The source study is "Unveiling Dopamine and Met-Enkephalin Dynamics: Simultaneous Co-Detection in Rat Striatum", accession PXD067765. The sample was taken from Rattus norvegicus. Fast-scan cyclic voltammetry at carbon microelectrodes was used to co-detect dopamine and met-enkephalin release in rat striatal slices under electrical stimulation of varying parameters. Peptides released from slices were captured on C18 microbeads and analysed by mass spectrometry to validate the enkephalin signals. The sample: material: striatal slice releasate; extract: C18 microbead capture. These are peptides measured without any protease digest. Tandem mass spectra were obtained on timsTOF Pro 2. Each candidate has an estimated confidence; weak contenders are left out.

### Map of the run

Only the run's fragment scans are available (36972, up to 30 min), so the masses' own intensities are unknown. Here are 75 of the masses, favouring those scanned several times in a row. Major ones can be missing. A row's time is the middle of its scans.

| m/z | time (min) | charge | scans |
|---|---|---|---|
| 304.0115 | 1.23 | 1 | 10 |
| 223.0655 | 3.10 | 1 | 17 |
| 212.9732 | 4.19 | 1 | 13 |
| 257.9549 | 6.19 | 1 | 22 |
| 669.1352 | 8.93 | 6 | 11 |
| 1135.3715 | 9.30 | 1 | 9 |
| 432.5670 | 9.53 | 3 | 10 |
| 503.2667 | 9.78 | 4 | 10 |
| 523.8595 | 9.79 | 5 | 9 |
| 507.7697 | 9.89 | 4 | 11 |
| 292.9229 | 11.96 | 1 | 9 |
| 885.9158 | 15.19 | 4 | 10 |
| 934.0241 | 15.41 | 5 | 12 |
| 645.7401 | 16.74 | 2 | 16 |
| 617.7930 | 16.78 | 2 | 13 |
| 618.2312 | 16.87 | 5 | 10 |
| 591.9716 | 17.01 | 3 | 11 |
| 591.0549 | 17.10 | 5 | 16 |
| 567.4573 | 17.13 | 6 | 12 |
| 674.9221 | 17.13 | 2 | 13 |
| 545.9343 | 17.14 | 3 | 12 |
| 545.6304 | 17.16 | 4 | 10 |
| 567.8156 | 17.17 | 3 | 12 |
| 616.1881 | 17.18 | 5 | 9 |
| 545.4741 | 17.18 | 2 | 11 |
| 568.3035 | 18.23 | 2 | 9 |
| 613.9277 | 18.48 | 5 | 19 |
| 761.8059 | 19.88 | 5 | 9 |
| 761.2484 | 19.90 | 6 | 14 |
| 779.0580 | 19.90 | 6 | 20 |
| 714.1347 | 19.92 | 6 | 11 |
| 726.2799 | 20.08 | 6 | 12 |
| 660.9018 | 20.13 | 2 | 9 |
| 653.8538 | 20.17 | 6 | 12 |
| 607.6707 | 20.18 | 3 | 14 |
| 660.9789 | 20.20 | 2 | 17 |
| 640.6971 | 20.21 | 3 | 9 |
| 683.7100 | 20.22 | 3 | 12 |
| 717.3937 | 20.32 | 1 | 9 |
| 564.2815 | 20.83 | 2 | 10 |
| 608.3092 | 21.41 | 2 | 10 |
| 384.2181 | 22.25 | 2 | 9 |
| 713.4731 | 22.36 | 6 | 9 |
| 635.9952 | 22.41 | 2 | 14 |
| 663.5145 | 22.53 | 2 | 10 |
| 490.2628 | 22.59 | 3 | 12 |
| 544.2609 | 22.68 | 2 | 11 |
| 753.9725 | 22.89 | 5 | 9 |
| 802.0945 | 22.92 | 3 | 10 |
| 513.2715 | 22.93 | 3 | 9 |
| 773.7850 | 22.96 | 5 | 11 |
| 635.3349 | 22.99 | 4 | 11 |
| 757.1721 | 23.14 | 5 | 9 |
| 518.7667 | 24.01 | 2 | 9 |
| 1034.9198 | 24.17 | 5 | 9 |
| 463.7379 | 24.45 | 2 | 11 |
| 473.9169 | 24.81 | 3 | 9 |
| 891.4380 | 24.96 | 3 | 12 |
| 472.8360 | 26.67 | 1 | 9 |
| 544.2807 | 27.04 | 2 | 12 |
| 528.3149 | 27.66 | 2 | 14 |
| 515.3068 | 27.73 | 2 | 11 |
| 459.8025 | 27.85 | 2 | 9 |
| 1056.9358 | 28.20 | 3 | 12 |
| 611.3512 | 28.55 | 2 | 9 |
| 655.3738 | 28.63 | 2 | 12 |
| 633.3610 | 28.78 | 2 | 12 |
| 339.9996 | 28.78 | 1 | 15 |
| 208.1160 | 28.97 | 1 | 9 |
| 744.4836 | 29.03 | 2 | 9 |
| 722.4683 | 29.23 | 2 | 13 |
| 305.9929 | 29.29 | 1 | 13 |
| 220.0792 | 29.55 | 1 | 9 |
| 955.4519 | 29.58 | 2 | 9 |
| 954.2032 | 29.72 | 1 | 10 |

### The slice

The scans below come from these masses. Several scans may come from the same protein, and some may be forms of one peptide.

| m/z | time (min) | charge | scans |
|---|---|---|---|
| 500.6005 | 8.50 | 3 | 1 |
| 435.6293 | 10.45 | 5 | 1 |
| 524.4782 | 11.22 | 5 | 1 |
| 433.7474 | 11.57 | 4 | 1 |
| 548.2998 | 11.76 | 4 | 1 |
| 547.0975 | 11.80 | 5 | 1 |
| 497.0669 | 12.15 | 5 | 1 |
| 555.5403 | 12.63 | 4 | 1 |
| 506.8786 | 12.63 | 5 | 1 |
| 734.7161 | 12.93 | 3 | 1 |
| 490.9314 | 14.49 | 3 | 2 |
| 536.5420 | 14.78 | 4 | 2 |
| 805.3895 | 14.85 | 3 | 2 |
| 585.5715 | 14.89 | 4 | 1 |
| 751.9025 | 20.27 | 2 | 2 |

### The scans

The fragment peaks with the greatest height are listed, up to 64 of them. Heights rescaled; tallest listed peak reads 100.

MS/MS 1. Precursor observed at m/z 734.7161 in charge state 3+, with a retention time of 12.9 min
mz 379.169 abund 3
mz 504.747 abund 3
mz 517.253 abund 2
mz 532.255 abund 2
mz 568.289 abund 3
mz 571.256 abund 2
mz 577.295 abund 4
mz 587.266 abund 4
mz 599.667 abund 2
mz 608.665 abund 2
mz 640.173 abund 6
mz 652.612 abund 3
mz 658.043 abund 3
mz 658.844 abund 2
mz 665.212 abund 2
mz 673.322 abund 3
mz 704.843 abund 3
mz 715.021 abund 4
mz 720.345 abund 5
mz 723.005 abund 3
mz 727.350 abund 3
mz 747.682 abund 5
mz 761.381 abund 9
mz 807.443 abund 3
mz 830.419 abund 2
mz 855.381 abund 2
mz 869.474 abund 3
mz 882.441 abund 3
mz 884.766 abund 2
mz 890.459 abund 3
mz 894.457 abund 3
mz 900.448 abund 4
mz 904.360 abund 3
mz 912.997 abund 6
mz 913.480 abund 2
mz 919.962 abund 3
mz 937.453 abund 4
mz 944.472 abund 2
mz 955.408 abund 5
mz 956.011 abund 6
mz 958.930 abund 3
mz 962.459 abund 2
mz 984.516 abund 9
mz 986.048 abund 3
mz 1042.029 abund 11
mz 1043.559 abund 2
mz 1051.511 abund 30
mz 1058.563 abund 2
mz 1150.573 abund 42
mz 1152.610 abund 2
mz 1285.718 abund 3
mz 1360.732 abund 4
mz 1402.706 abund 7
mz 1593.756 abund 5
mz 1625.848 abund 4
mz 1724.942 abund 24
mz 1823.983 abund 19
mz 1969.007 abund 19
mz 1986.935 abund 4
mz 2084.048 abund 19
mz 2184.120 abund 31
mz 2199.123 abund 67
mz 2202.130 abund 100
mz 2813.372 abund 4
Top candidate: KAKTDHGAEIVYKSPVVSGDT (probable)
Source protein: Microtubule-associated protein tau (Mapt, P19332)
Peak assignments:
- 517.253: b10-H2O++
- 577.295: y6
- 761.381: y8
- 956.011: b18++
- 984.516: b19++
- 1042.029: b20++
- 1051.511: b10
- 1150.573: b11
- 1625.848: b15
- 1724.942: b16
- 1823.983: b17
- 2202.130: prec

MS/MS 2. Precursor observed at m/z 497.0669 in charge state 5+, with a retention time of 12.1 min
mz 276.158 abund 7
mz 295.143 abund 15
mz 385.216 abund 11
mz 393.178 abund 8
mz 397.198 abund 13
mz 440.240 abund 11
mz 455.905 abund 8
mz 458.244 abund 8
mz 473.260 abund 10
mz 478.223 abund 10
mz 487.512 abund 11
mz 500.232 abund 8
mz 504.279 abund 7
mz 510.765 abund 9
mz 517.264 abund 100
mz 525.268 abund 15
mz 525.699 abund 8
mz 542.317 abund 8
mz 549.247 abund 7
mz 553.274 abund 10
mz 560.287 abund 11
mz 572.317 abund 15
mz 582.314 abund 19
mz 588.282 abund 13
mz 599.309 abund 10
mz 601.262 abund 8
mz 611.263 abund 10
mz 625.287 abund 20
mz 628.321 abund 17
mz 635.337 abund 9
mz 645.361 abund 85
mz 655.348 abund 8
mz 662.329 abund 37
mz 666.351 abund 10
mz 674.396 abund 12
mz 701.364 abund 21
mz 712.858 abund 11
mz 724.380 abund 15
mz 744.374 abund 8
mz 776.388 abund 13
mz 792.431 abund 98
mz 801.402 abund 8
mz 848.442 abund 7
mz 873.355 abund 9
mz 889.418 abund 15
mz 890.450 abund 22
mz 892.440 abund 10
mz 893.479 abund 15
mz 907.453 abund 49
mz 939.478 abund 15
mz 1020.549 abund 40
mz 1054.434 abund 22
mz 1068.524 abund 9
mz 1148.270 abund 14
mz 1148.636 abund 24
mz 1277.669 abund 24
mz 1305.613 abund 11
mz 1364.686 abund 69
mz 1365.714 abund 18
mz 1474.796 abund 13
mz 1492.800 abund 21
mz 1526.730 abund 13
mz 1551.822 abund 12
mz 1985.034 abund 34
Top candidate: HKPGGGQVEVKSEKLDFKDRVQ (secure)
Source protein: Microtubule-associated protein tau (Mapt, P19332)
Peak assignments:
- 385.216: y3-NH3
- 473.260: internal-KSEK
- 500.232: y4-NH3
- 504.279: internal-KLDF
- 510.765: y8++
- 517.264: y4
- 628.321: y5-NH3
- 645.361: y5
- 662.329: b7
- 744.374: b8-NH3
- 792.431: y6
- 889.418: y7-H2O
- 890.450: b9
- 907.453: y7
- 1020.549: y8
- 1148.636: y9
- 1277.669: y10
- 1364.686: y11
- 1474.796: y12-H2O
- 1492.800: y12

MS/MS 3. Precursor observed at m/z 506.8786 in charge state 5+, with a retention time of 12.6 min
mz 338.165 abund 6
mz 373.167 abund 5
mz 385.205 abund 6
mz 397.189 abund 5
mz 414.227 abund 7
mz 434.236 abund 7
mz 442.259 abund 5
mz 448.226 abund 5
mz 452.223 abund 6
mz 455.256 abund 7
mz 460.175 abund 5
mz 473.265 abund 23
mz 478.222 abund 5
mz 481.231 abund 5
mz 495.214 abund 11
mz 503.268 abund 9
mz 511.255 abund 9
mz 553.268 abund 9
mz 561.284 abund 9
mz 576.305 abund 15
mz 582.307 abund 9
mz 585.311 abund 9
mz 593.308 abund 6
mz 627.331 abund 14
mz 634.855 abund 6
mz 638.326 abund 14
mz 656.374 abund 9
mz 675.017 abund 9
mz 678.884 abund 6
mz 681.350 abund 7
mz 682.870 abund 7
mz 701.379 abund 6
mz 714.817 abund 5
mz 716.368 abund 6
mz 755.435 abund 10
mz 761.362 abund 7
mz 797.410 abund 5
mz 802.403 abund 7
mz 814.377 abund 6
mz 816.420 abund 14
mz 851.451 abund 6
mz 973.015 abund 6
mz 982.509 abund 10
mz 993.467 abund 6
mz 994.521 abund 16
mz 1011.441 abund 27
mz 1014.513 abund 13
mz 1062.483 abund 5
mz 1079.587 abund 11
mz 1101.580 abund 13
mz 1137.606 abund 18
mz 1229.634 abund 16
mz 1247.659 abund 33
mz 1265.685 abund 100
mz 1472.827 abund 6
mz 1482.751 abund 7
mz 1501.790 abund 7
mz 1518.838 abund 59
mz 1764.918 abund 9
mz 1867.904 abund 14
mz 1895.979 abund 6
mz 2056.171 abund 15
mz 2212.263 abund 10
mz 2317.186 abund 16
Top candidate: SKIGSLDNITHVPGGGNKKIETHK (probable)
Source protein: Microtubule-associated protein tau (Mapt, P19332)
Peak assignments:
- 373.167: internal-GSLD
- 385.205: y3
- 442.259: y7++
- 455.256: b5-H2O
- 473.265: b5
- 481.231: internal-IETH
- 503.268: prec-H2O^5
- 511.255: internal-PGGGNK
- 576.305: y11-NH3++
- 627.331: y5
- 682.870: y13++
- 701.379: b7
- 755.435: y6
- 797.410: b8-H2O
- 973.015: y18++
- 1101.580: y21++
- 1247.659: b12-H2O
- 1265.685: b12
- 1501.790: y14

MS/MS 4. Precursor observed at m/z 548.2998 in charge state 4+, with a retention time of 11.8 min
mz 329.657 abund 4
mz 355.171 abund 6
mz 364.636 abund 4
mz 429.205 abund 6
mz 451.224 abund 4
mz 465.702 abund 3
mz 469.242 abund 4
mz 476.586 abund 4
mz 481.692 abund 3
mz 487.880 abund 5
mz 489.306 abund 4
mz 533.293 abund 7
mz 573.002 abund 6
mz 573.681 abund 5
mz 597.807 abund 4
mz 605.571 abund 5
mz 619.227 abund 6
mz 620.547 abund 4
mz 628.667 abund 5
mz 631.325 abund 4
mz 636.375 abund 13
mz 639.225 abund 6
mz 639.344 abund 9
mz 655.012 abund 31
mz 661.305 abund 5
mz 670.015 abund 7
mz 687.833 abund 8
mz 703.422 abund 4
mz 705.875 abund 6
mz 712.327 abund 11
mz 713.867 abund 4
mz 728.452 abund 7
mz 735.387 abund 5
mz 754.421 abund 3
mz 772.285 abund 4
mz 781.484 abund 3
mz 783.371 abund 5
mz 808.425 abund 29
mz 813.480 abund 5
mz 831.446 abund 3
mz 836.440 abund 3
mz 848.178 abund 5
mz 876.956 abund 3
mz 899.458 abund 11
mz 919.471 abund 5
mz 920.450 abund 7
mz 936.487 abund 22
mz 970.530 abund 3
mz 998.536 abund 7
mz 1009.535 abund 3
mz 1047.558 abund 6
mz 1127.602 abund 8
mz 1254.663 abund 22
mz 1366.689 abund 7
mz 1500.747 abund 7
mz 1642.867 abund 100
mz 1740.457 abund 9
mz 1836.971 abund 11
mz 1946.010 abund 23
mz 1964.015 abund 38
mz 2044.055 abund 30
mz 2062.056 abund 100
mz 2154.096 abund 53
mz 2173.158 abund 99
Top candidate: KVAERVQESVKQGDFVRSK (secure)
Source protein: CRACD like (Cracdl, A0A8I6AQQ3)
Peak assignments:
- 429.205: internal-KQGD
- 489.306: y4
- 631.325: y16+++
- 636.375: y5
- 655.012: y17+++
- 808.425: y7
- 919.471: y8-NH3
- 936.487: y8
- 970.530: b17-NH3++
- 1009.535: b9-H2O
- 1047.558: y9-NH3
- 1254.663: b11
- 1946.010: y17-NH3
- 2044.055: b18
- 2062.056: y18

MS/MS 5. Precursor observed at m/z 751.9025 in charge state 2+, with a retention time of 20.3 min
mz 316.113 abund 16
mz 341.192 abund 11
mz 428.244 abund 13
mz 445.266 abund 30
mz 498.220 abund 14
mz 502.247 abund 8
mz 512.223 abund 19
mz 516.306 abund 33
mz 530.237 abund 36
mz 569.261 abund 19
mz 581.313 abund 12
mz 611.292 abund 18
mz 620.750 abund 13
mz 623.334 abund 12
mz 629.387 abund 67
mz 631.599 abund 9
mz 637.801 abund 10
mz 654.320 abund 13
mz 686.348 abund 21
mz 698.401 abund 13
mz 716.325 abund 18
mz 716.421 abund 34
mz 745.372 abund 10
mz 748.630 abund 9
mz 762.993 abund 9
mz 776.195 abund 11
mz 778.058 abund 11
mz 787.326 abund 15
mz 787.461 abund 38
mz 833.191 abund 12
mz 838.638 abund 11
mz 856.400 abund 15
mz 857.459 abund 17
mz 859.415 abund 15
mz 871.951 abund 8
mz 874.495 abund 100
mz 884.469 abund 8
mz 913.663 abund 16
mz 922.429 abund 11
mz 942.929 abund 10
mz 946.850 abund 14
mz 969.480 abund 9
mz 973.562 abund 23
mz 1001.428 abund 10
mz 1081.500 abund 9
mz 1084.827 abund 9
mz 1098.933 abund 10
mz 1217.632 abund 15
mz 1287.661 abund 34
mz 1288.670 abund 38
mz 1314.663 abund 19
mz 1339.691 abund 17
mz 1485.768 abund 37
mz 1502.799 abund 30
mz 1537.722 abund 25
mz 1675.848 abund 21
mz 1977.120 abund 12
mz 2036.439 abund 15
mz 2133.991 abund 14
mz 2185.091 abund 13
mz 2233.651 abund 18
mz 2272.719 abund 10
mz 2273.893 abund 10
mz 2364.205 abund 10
Top candidate: TLADEVSASLAKQGL (secure)
Source protein: Microtubule-associated protein tau (Mapt, P19332)
Peak assignments:
- 316.113: internal-ADE
- 428.244: y4-NH3
- 445.266: y4
- 502.247: a5
- 512.223: b5-H2O
- 516.306: y5
- 530.237: b5
- 611.292: b6-H2O
- 629.387: y6
- 686.348: b14++
- 698.401: y7-H2O
- 716.325: b7
- 716.421: y7
- 787.461: y8
- 856.400: b9-H2O
- 857.459: y9-NH3
- 874.495: y9
- 969.480: b10-H2O
- 973.562: y10
- 1217.632: y12
- 1288.670: y13
- 1314.663: b13
- 1502.799: prec

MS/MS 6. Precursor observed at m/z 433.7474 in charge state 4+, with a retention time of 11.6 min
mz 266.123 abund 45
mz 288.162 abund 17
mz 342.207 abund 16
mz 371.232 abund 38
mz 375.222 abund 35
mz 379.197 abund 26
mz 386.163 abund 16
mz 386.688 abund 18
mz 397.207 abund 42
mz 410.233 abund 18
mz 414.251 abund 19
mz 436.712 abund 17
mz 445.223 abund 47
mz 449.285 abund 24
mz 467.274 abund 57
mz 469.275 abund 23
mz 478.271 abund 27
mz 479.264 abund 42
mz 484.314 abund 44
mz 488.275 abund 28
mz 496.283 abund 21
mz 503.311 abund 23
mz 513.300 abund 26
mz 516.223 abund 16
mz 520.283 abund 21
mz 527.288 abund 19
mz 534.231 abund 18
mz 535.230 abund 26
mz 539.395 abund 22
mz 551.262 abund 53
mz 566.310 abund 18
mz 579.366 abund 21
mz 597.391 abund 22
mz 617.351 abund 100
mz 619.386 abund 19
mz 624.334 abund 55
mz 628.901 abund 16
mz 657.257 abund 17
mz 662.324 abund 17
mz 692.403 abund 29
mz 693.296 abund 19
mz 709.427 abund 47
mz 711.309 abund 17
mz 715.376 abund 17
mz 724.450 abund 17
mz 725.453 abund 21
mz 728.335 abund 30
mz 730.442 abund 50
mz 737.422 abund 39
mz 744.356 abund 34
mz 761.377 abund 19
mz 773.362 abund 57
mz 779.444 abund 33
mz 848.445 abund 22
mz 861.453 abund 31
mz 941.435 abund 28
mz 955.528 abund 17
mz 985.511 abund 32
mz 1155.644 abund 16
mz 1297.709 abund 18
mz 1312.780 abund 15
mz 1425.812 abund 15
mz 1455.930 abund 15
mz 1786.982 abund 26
Top candidate: HQPGGGKVQIINKKLD (secure)
Source protein: Microtubule-associated protein tau (Mapt, P19332)
Peak assignments:
- 266.123: b2
- 342.207: internal-GGKV
- 371.232: internal-NKK
- 375.222: y3
- 397.207: internal-PGGGK
- 436.712: b9-NH3++
- 445.223: b9++
- 469.275: internal-QIIN
- 484.314: internal-INKK
- 496.283: internal-PGGGKV
- 503.311: y4
- 516.223: b6-H2O
- 534.231: b6
- 617.351: y5
- 619.386: y11-H2O++
- 662.324: b7
- 730.442: y6
- 744.356: b8-NH3
- 761.377: b8
- 985.511: b10-NH3
- 1312.780: y12

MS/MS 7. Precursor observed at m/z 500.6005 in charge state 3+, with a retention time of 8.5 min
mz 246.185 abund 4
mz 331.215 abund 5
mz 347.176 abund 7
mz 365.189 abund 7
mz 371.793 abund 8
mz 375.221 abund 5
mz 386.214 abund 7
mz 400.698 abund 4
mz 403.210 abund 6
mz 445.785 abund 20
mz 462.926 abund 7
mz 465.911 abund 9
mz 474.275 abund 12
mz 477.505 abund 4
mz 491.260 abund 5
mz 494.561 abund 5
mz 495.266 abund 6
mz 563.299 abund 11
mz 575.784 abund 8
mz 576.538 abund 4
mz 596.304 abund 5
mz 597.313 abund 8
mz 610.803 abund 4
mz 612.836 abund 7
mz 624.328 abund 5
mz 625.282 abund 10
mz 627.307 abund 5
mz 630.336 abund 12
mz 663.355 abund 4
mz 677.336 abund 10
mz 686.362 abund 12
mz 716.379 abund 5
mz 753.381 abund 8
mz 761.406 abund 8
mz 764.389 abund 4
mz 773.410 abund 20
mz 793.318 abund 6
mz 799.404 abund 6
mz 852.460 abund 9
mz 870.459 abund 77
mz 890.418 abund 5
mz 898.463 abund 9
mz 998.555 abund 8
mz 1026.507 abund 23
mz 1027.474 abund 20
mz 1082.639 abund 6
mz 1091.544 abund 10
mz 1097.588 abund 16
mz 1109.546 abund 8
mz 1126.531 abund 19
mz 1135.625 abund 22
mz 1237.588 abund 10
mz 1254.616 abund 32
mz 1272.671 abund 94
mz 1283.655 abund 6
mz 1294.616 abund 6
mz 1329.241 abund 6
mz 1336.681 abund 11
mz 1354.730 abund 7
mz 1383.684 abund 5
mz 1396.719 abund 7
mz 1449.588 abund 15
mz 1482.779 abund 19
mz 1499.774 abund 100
Top candidate: NIHHKPGGGQVEVK (secure)
Source protein: Microtubule-associated protein tau (Mapt, P19332)
Peak assignments:
- 246.185: y2
- 347.176: b3-H2O
- 365.189: b3
- 375.221: y3
- 403.210: internal-HHK
- 474.275: y4
- 491.260: y10-NH3++
- 563.299: b11++
- 630.336: b5
- 677.336: b13++
- 716.379: y7
- 773.410: y8
- 852.460: y9-H2O
- 870.459: y9
- 898.463: b9
- 998.555: y10
- 1026.507: b10
- 1135.625: y11
- 1237.588: b12-NH3
- 1254.616: b12
- 1272.671: y12
- 1336.681: b13-NH3

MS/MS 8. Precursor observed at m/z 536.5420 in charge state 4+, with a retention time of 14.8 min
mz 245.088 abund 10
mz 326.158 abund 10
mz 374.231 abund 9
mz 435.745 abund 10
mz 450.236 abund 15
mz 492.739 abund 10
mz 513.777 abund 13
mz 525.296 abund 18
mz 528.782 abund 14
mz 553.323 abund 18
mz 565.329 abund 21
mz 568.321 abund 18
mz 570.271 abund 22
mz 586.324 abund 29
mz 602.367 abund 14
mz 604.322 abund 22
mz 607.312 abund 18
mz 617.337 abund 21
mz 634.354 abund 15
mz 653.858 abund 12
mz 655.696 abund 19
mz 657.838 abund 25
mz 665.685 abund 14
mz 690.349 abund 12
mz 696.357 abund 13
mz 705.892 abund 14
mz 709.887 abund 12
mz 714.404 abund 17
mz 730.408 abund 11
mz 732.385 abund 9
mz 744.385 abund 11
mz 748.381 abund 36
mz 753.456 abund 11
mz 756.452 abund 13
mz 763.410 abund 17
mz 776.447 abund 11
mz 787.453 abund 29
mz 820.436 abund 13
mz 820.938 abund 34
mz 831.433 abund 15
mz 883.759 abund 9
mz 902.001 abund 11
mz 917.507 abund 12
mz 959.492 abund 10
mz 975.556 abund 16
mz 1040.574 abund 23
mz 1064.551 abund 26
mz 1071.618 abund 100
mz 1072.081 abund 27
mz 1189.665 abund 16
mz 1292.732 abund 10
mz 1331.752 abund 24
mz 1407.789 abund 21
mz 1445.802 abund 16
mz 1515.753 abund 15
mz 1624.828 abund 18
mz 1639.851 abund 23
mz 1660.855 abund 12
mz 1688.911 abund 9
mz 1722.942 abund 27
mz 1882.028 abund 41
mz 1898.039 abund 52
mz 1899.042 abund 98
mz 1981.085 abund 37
Top candidate: PM(ox)PDLKNVRSKIGSTENLK (probable)
Source protein: Microtubule-associated protein tau (Mapt, P19332)
Peak assignments:
- 245.088: b2
- 374.231: y3
- 525.296: y14+++
- 570.271: b5
- 586.324: y5-H2O
- 604.322: y5
- 634.354: b6-CH4SO
- 714.404: y13-H2O++
- 748.381: y7
- 787.453: y14++
- 820.938: b15++
- 1072.081: prec++
- 1331.752: y12
- 1445.802: y13
- 1882.028: y17-NH3
- 1899.042: y17

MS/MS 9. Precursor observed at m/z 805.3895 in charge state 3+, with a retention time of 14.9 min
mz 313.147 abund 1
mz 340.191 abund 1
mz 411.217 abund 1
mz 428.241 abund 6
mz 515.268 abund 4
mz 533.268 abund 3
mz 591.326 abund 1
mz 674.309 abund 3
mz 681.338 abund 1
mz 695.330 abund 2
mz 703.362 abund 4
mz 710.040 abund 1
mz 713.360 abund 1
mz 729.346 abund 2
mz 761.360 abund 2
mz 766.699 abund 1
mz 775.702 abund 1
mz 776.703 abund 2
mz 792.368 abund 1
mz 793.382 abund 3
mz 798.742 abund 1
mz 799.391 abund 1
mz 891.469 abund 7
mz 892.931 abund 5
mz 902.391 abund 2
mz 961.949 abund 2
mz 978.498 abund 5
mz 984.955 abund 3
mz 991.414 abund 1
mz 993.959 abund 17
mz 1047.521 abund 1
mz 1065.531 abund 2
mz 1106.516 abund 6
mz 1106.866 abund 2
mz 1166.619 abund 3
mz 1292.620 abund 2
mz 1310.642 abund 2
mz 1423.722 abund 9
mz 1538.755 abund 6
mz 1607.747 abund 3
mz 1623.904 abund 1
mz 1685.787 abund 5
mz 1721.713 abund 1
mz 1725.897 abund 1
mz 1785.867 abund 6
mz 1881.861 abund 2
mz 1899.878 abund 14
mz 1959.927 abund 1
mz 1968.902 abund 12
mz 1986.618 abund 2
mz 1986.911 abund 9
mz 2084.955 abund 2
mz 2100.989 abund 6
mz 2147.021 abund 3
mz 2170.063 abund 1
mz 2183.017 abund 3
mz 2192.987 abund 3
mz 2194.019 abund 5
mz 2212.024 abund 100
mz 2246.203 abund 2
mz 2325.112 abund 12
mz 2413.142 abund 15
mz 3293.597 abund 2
Top candidate: SPRHLSNVSSTGSIDM(ox)VDSPQLA (secure)
Source protein: Microtubule-associated protein tau (Mapt, P19332)
Peak assignments:
- 313.147: internal-SPQ
- 411.217: y4-NH3
- 428.241: y4
- 515.268: y5
- 533.268: b10++
- 591.326: b5
- 703.362: b14-H2O++
- 761.360: b15-NH3++
- 799.391: prec-H2O+++
- 891.469: b8
- 892.931: b17++
- 978.498: b9
- 984.955: b19-H2O++
- 991.414: y9
- 993.959: b19++
- 1047.521: b10-H2O
- 1065.531: b10
- 1106.516: b21++
- 1292.620: b13-H2O
- 1310.642: b13
- 1423.722: b14
- 1538.755: b15
- 1685.787: b16
- 1881.861: b18-H2O
- 1899.878: b18
- 1968.902: b19-H2O
- 1986.911: b19
- 2194.019: b21-H2O
- 2212.024: b21
- 2325.112: b22

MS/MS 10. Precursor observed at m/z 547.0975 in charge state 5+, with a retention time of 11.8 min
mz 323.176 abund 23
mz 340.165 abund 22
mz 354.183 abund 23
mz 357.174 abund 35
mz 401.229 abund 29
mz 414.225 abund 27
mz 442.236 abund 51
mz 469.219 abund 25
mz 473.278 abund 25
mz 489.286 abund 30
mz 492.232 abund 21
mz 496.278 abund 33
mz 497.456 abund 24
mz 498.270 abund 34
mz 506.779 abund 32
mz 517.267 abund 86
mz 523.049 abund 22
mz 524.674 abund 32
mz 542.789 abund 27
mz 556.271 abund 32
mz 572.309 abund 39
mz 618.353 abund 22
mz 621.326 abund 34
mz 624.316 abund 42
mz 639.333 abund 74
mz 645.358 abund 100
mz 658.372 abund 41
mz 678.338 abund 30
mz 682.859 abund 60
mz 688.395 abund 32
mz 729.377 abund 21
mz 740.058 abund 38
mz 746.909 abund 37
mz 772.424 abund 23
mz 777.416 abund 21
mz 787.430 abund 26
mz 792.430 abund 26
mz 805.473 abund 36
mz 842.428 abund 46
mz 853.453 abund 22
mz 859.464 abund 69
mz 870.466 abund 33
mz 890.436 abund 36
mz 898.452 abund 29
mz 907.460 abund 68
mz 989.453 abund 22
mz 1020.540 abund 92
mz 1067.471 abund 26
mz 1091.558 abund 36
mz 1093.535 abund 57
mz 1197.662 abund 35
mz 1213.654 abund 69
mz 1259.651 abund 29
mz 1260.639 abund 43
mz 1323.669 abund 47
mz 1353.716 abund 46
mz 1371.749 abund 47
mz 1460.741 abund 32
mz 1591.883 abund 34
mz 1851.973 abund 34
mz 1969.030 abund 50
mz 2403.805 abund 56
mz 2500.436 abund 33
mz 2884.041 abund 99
Relative to scan 2, this peptide measures about 250.15 Da heavier. The peaks in common include scan 2's y4, y5, y6, y7 and y8.
Top candidate: IHHKPGGGQVEVKSEKLDFKDRVQ (probable)
Source protein: Microtubule-associated protein tau (Mapt, P19332)
Peak assignments:
- 323.176: y5++
- 357.174: internal-QVE
- 498.270: y12+++
- 517.267: y4
- 639.333: y10++
- 645.358: y5
- 682.859: y11++
- 746.909: y12++
- 777.416: b21+++
- 787.430: y13-H2O++
- 792.430: y6
- 890.436: y7-NH3
- 907.460: y7
- 1020.540: y8
- 1259.651: y10-H2O
- 1260.639: y10-NH3
- 1591.883: y13

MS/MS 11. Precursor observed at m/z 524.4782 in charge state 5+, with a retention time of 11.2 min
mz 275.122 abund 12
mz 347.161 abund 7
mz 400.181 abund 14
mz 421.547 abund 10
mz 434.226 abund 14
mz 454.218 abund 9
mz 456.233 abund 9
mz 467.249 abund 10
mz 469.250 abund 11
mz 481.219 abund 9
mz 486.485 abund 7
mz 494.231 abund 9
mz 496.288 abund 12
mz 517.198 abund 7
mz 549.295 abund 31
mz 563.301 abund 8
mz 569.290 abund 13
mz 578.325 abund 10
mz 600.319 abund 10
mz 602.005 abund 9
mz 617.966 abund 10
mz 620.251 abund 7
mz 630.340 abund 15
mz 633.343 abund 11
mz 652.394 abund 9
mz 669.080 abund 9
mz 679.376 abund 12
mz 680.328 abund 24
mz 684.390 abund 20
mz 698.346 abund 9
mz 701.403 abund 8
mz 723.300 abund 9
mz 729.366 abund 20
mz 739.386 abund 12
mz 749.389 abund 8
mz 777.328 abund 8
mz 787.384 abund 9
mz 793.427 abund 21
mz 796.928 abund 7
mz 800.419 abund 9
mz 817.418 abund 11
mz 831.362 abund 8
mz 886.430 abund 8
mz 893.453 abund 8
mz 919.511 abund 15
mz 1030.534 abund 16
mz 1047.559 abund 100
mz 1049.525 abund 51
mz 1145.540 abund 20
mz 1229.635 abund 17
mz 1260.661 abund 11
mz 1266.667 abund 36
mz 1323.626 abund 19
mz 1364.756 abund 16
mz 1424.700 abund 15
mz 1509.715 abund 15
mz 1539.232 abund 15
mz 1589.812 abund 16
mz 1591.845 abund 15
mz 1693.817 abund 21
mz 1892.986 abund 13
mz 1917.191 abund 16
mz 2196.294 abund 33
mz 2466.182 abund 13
Relative to scan 7, the neutral mass is about 1118.57 Da heavier. Shared peaks include scan 7's b5 and b11++. Shifted by that mass: that scan's y2 to 1364.756 (y11 here).
Top candidate: NIHHKPGGGQVEVKSEKLDFKDR (probable)
Source protein: Microtubule-associated protein tau (Mapt, P19332)
Peak assignments:
- 563.301: b11++
- 569.290: y9++
- 630.340: b5
- 633.343: y10++
- 680.328: y5
- 793.427: y6
- 796.928: y13++
- 1364.756: y11

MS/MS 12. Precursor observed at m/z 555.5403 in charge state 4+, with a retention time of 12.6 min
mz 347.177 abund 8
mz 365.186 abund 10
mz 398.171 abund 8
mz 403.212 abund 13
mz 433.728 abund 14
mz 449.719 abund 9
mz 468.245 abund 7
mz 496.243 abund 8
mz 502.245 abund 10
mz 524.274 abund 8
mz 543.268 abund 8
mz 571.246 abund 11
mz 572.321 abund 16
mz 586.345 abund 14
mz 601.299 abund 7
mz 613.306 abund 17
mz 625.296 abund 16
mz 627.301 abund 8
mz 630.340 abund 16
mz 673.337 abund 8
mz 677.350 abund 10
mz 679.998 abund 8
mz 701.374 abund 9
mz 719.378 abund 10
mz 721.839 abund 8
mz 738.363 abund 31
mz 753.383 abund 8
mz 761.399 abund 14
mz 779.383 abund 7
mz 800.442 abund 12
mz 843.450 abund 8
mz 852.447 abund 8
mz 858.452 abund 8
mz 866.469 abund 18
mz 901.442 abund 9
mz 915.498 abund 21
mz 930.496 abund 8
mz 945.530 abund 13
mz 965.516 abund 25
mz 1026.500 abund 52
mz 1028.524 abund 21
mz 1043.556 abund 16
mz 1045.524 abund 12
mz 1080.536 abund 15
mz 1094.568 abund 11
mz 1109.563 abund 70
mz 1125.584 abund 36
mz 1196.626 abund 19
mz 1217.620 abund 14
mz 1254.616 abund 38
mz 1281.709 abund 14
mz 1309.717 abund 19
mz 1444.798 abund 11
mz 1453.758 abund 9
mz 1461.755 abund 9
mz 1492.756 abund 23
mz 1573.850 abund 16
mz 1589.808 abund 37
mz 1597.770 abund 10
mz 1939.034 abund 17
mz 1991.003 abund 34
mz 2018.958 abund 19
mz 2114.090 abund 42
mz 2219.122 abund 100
Compared with scan 11, the neutral mass is about 399.22 Da lighter. Recurring here: scan 11's b5. Moved by the same mass, divided by the ion's charge: that scan's y10++ to 433.728 (y7++ here), y11 to 965.516 (y8 here).
Top candidate: NIHHKPGGGQVEVKSEKLDF (secure)
Source protein: Microtubule-associated protein tau (Mapt, P19332)
Peak assignments:
- 347.177: b3-H2O
- 365.186: b3
- 403.212: internal-HHK
- 433.728: y7++
- 449.719: b9++
- 496.243: internal-PGGGQV
- 502.245: b4
- 613.306: b5-NH3
- 630.340: b5
- 677.350: b13++
- 738.363: y6
- 866.469: y7
- 965.516: y8
- 1026.500: b10
- 1094.568: y9
- 1125.584: b11
- 1254.616: b12
- 1492.756: y14
- 1589.808: y15
- 1939.034: b18
- 2219.122: prec

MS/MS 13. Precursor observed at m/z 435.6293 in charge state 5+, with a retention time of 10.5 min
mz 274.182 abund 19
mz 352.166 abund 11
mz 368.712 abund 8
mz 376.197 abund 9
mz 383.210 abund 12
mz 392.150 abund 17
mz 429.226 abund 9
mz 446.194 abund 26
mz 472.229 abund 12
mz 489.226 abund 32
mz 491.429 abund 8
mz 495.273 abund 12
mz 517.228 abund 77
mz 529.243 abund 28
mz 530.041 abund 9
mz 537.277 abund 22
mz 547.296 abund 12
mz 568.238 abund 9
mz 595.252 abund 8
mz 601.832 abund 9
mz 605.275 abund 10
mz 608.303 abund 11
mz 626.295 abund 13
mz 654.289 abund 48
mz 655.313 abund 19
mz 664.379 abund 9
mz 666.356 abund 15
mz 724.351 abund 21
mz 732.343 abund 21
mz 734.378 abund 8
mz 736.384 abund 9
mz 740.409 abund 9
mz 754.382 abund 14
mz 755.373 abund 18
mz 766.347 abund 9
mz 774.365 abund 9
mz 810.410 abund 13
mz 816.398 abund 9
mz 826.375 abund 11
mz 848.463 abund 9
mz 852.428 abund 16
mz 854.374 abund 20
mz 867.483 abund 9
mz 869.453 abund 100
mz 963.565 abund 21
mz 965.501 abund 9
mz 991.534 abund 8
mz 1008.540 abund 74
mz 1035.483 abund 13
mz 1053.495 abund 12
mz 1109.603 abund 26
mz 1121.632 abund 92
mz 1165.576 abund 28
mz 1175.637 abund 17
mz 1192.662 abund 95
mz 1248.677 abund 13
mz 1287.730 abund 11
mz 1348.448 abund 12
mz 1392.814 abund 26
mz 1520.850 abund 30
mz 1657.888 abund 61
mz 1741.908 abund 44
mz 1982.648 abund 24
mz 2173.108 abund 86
Top candidate: RDSSAHEAKAIKRYSAEVR (secure)
Source protein: CRACD like (Cracdl, A0A8I6AQQ3)
Peak assignments:
- 274.182: y2
- 446.194: b4
- 517.228: b5
- 626.295: a6
- 654.289: b6
- 724.351: y6
- 826.375: a8
- 854.374: b8
- 991.534: y8-NH3
- 1008.540: y8
- 1035.483: b10-H2O
- 1053.495: b10
- 1121.632: y9
- 1175.637: y10-NH3
- 1192.662: y10
- 1520.850: y13
- 1657.888: y14

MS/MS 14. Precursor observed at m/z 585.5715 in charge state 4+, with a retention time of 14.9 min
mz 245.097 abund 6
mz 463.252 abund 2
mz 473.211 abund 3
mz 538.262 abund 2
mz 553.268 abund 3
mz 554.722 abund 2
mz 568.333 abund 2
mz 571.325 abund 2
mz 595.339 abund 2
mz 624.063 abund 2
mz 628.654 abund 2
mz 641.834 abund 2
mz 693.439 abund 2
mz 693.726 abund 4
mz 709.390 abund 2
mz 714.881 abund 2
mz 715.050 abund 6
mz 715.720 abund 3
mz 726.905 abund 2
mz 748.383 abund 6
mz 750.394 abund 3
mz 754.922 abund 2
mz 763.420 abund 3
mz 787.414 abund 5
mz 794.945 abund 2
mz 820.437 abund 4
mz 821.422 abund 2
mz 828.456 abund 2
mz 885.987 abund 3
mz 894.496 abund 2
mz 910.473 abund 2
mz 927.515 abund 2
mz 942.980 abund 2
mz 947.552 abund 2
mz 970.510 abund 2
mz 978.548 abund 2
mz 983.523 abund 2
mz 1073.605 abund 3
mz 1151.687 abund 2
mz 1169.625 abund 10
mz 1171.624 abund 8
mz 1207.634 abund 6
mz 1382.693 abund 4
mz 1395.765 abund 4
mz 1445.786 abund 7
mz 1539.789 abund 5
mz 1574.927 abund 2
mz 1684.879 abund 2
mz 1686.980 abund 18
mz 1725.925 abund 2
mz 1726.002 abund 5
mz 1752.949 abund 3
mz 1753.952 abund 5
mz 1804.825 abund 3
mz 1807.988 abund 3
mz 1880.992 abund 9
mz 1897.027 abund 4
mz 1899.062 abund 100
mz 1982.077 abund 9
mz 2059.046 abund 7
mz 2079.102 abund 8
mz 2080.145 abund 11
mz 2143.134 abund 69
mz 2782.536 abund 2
Relative to scan 8, this peptide measures about 196.12 Da heavier. Recurring here: scan 8's y7, y13 and y17.
Top candidate: PVPM(ox)PDLKNVRSKIGSTENLK (favoured)
Source protein: Microtubule-associated protein tau (Mapt, P19332), if the peptide is right
Peak assignments:
- 245.097: internal-PM(ox)
- 473.211: internal-M(ox)PDL
- 538.262: b5
- 714.881: y13-NH3++
- 715.050: y19+++
- 748.383: y7
- 894.496: b8
- 910.473: b17-NH3++
- 983.523: b18++
- 1445.786: y13
- 1574.927: b14-NH3
- 1686.980: y15
- 1880.992: y17-H2O
- 1899.062: y17
- 1982.077: y18-CH4SO
- 2080.145: b19
- 2143.134: y19

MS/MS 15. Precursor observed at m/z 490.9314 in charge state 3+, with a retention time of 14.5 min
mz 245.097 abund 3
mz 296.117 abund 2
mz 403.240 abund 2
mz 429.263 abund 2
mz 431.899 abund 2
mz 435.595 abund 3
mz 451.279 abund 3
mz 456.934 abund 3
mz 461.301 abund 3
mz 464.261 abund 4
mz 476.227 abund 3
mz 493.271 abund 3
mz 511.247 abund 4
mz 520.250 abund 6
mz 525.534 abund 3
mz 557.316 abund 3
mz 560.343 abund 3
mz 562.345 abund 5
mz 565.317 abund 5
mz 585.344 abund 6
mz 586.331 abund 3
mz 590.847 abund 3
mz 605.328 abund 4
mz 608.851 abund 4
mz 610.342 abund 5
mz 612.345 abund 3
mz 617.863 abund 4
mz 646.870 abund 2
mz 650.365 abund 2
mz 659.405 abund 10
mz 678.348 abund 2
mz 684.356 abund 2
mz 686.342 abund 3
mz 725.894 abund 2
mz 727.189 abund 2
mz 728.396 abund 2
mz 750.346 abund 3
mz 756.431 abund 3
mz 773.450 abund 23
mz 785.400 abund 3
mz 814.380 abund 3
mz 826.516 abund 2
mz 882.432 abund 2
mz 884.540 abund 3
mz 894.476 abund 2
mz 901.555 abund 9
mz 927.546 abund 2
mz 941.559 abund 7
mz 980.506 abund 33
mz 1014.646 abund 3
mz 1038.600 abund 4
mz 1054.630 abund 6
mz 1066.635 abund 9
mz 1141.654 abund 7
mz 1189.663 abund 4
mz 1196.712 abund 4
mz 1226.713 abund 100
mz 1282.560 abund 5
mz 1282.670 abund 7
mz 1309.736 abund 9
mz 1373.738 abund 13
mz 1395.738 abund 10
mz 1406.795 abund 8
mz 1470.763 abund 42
Top candidate: PM(ox)PDLKNVRSKIG (secure)
Source protein: Microtubule-associated protein tau (Mapt, P19332)
Peak assignments:
- 245.097: b2
- 451.279: y8++
- 560.343: y5
- 565.317: y10++
- 605.328: y11-NH3++
- 659.405: y6
- 678.348: y12-H2O++
- 756.431: y7-NH3
- 773.450: y7
- 884.540: y8-NH3
- 901.555: y8
- 1014.646: y9
- 1226.713: y11
- 1282.670: b11
- 1309.736: y12-CH4SO
- 1373.738: y12
- 1395.738: b12

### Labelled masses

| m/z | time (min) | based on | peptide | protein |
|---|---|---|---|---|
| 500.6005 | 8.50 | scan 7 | NIHHKPGGGQVEVK | Mapt |
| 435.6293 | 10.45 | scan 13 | RDSSAHEAKAIKRYSAEVR | Cracdl |
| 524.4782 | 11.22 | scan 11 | NIHHKPGGGQVEVKSEKLDFKDR | Mapt |
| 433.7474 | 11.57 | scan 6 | HQPGGGKVQIINKKLD | Mapt |
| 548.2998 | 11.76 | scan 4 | KVAERVQESVKQGDFVRSK | Cracdl |
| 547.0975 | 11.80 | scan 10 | IHHKPGGGQVEVKSEKLDFKDRVQ | Mapt |
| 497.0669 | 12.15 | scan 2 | HKPGGGQVEVKSEKLDFKDRVQ | Mapt |
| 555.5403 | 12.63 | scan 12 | NIHHKPGGGQVEVKSEKLDF | Mapt |
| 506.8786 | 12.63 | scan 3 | SKIGSLDNITHVPGGGNKKIETHK | Mapt |
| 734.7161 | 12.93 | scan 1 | KAKTDHGAEIVYKSPVVSGDT | Mapt |
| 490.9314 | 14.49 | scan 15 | PM(ox)PDLKNVRSKIG | Mapt |
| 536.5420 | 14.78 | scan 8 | PM(ox)PDLKNVRSKIGSTENLK | Mapt |
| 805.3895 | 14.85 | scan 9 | SPRHLSNVSSTGSIDM(ox)VDSPQLA | Mapt |
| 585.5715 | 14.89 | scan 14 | PVPM(ox)PDLKNVRSKIGSTENLK (uncertain) | Mapt, if the peptide is right |
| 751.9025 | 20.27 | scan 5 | TLADEVSASLAKQGL | Mapt |

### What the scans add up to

- Scans 1, 2, 3, 5, 6, 7, 8, 9, 10, 11, 12 and 15: 12 peptides of Microtubule-associated protein tau (Mapt, P19332). These scans cover residues 560-594, 638-686 and 694-752 of its 752 residues. Scan 14 may belong here too.
- Scans 4 and 13: 2 peptides of CRACD like (Cracdl, A0A8I6AQQ3). These scans cover residues 888-906 and 1059-1077 of its 1160 residues.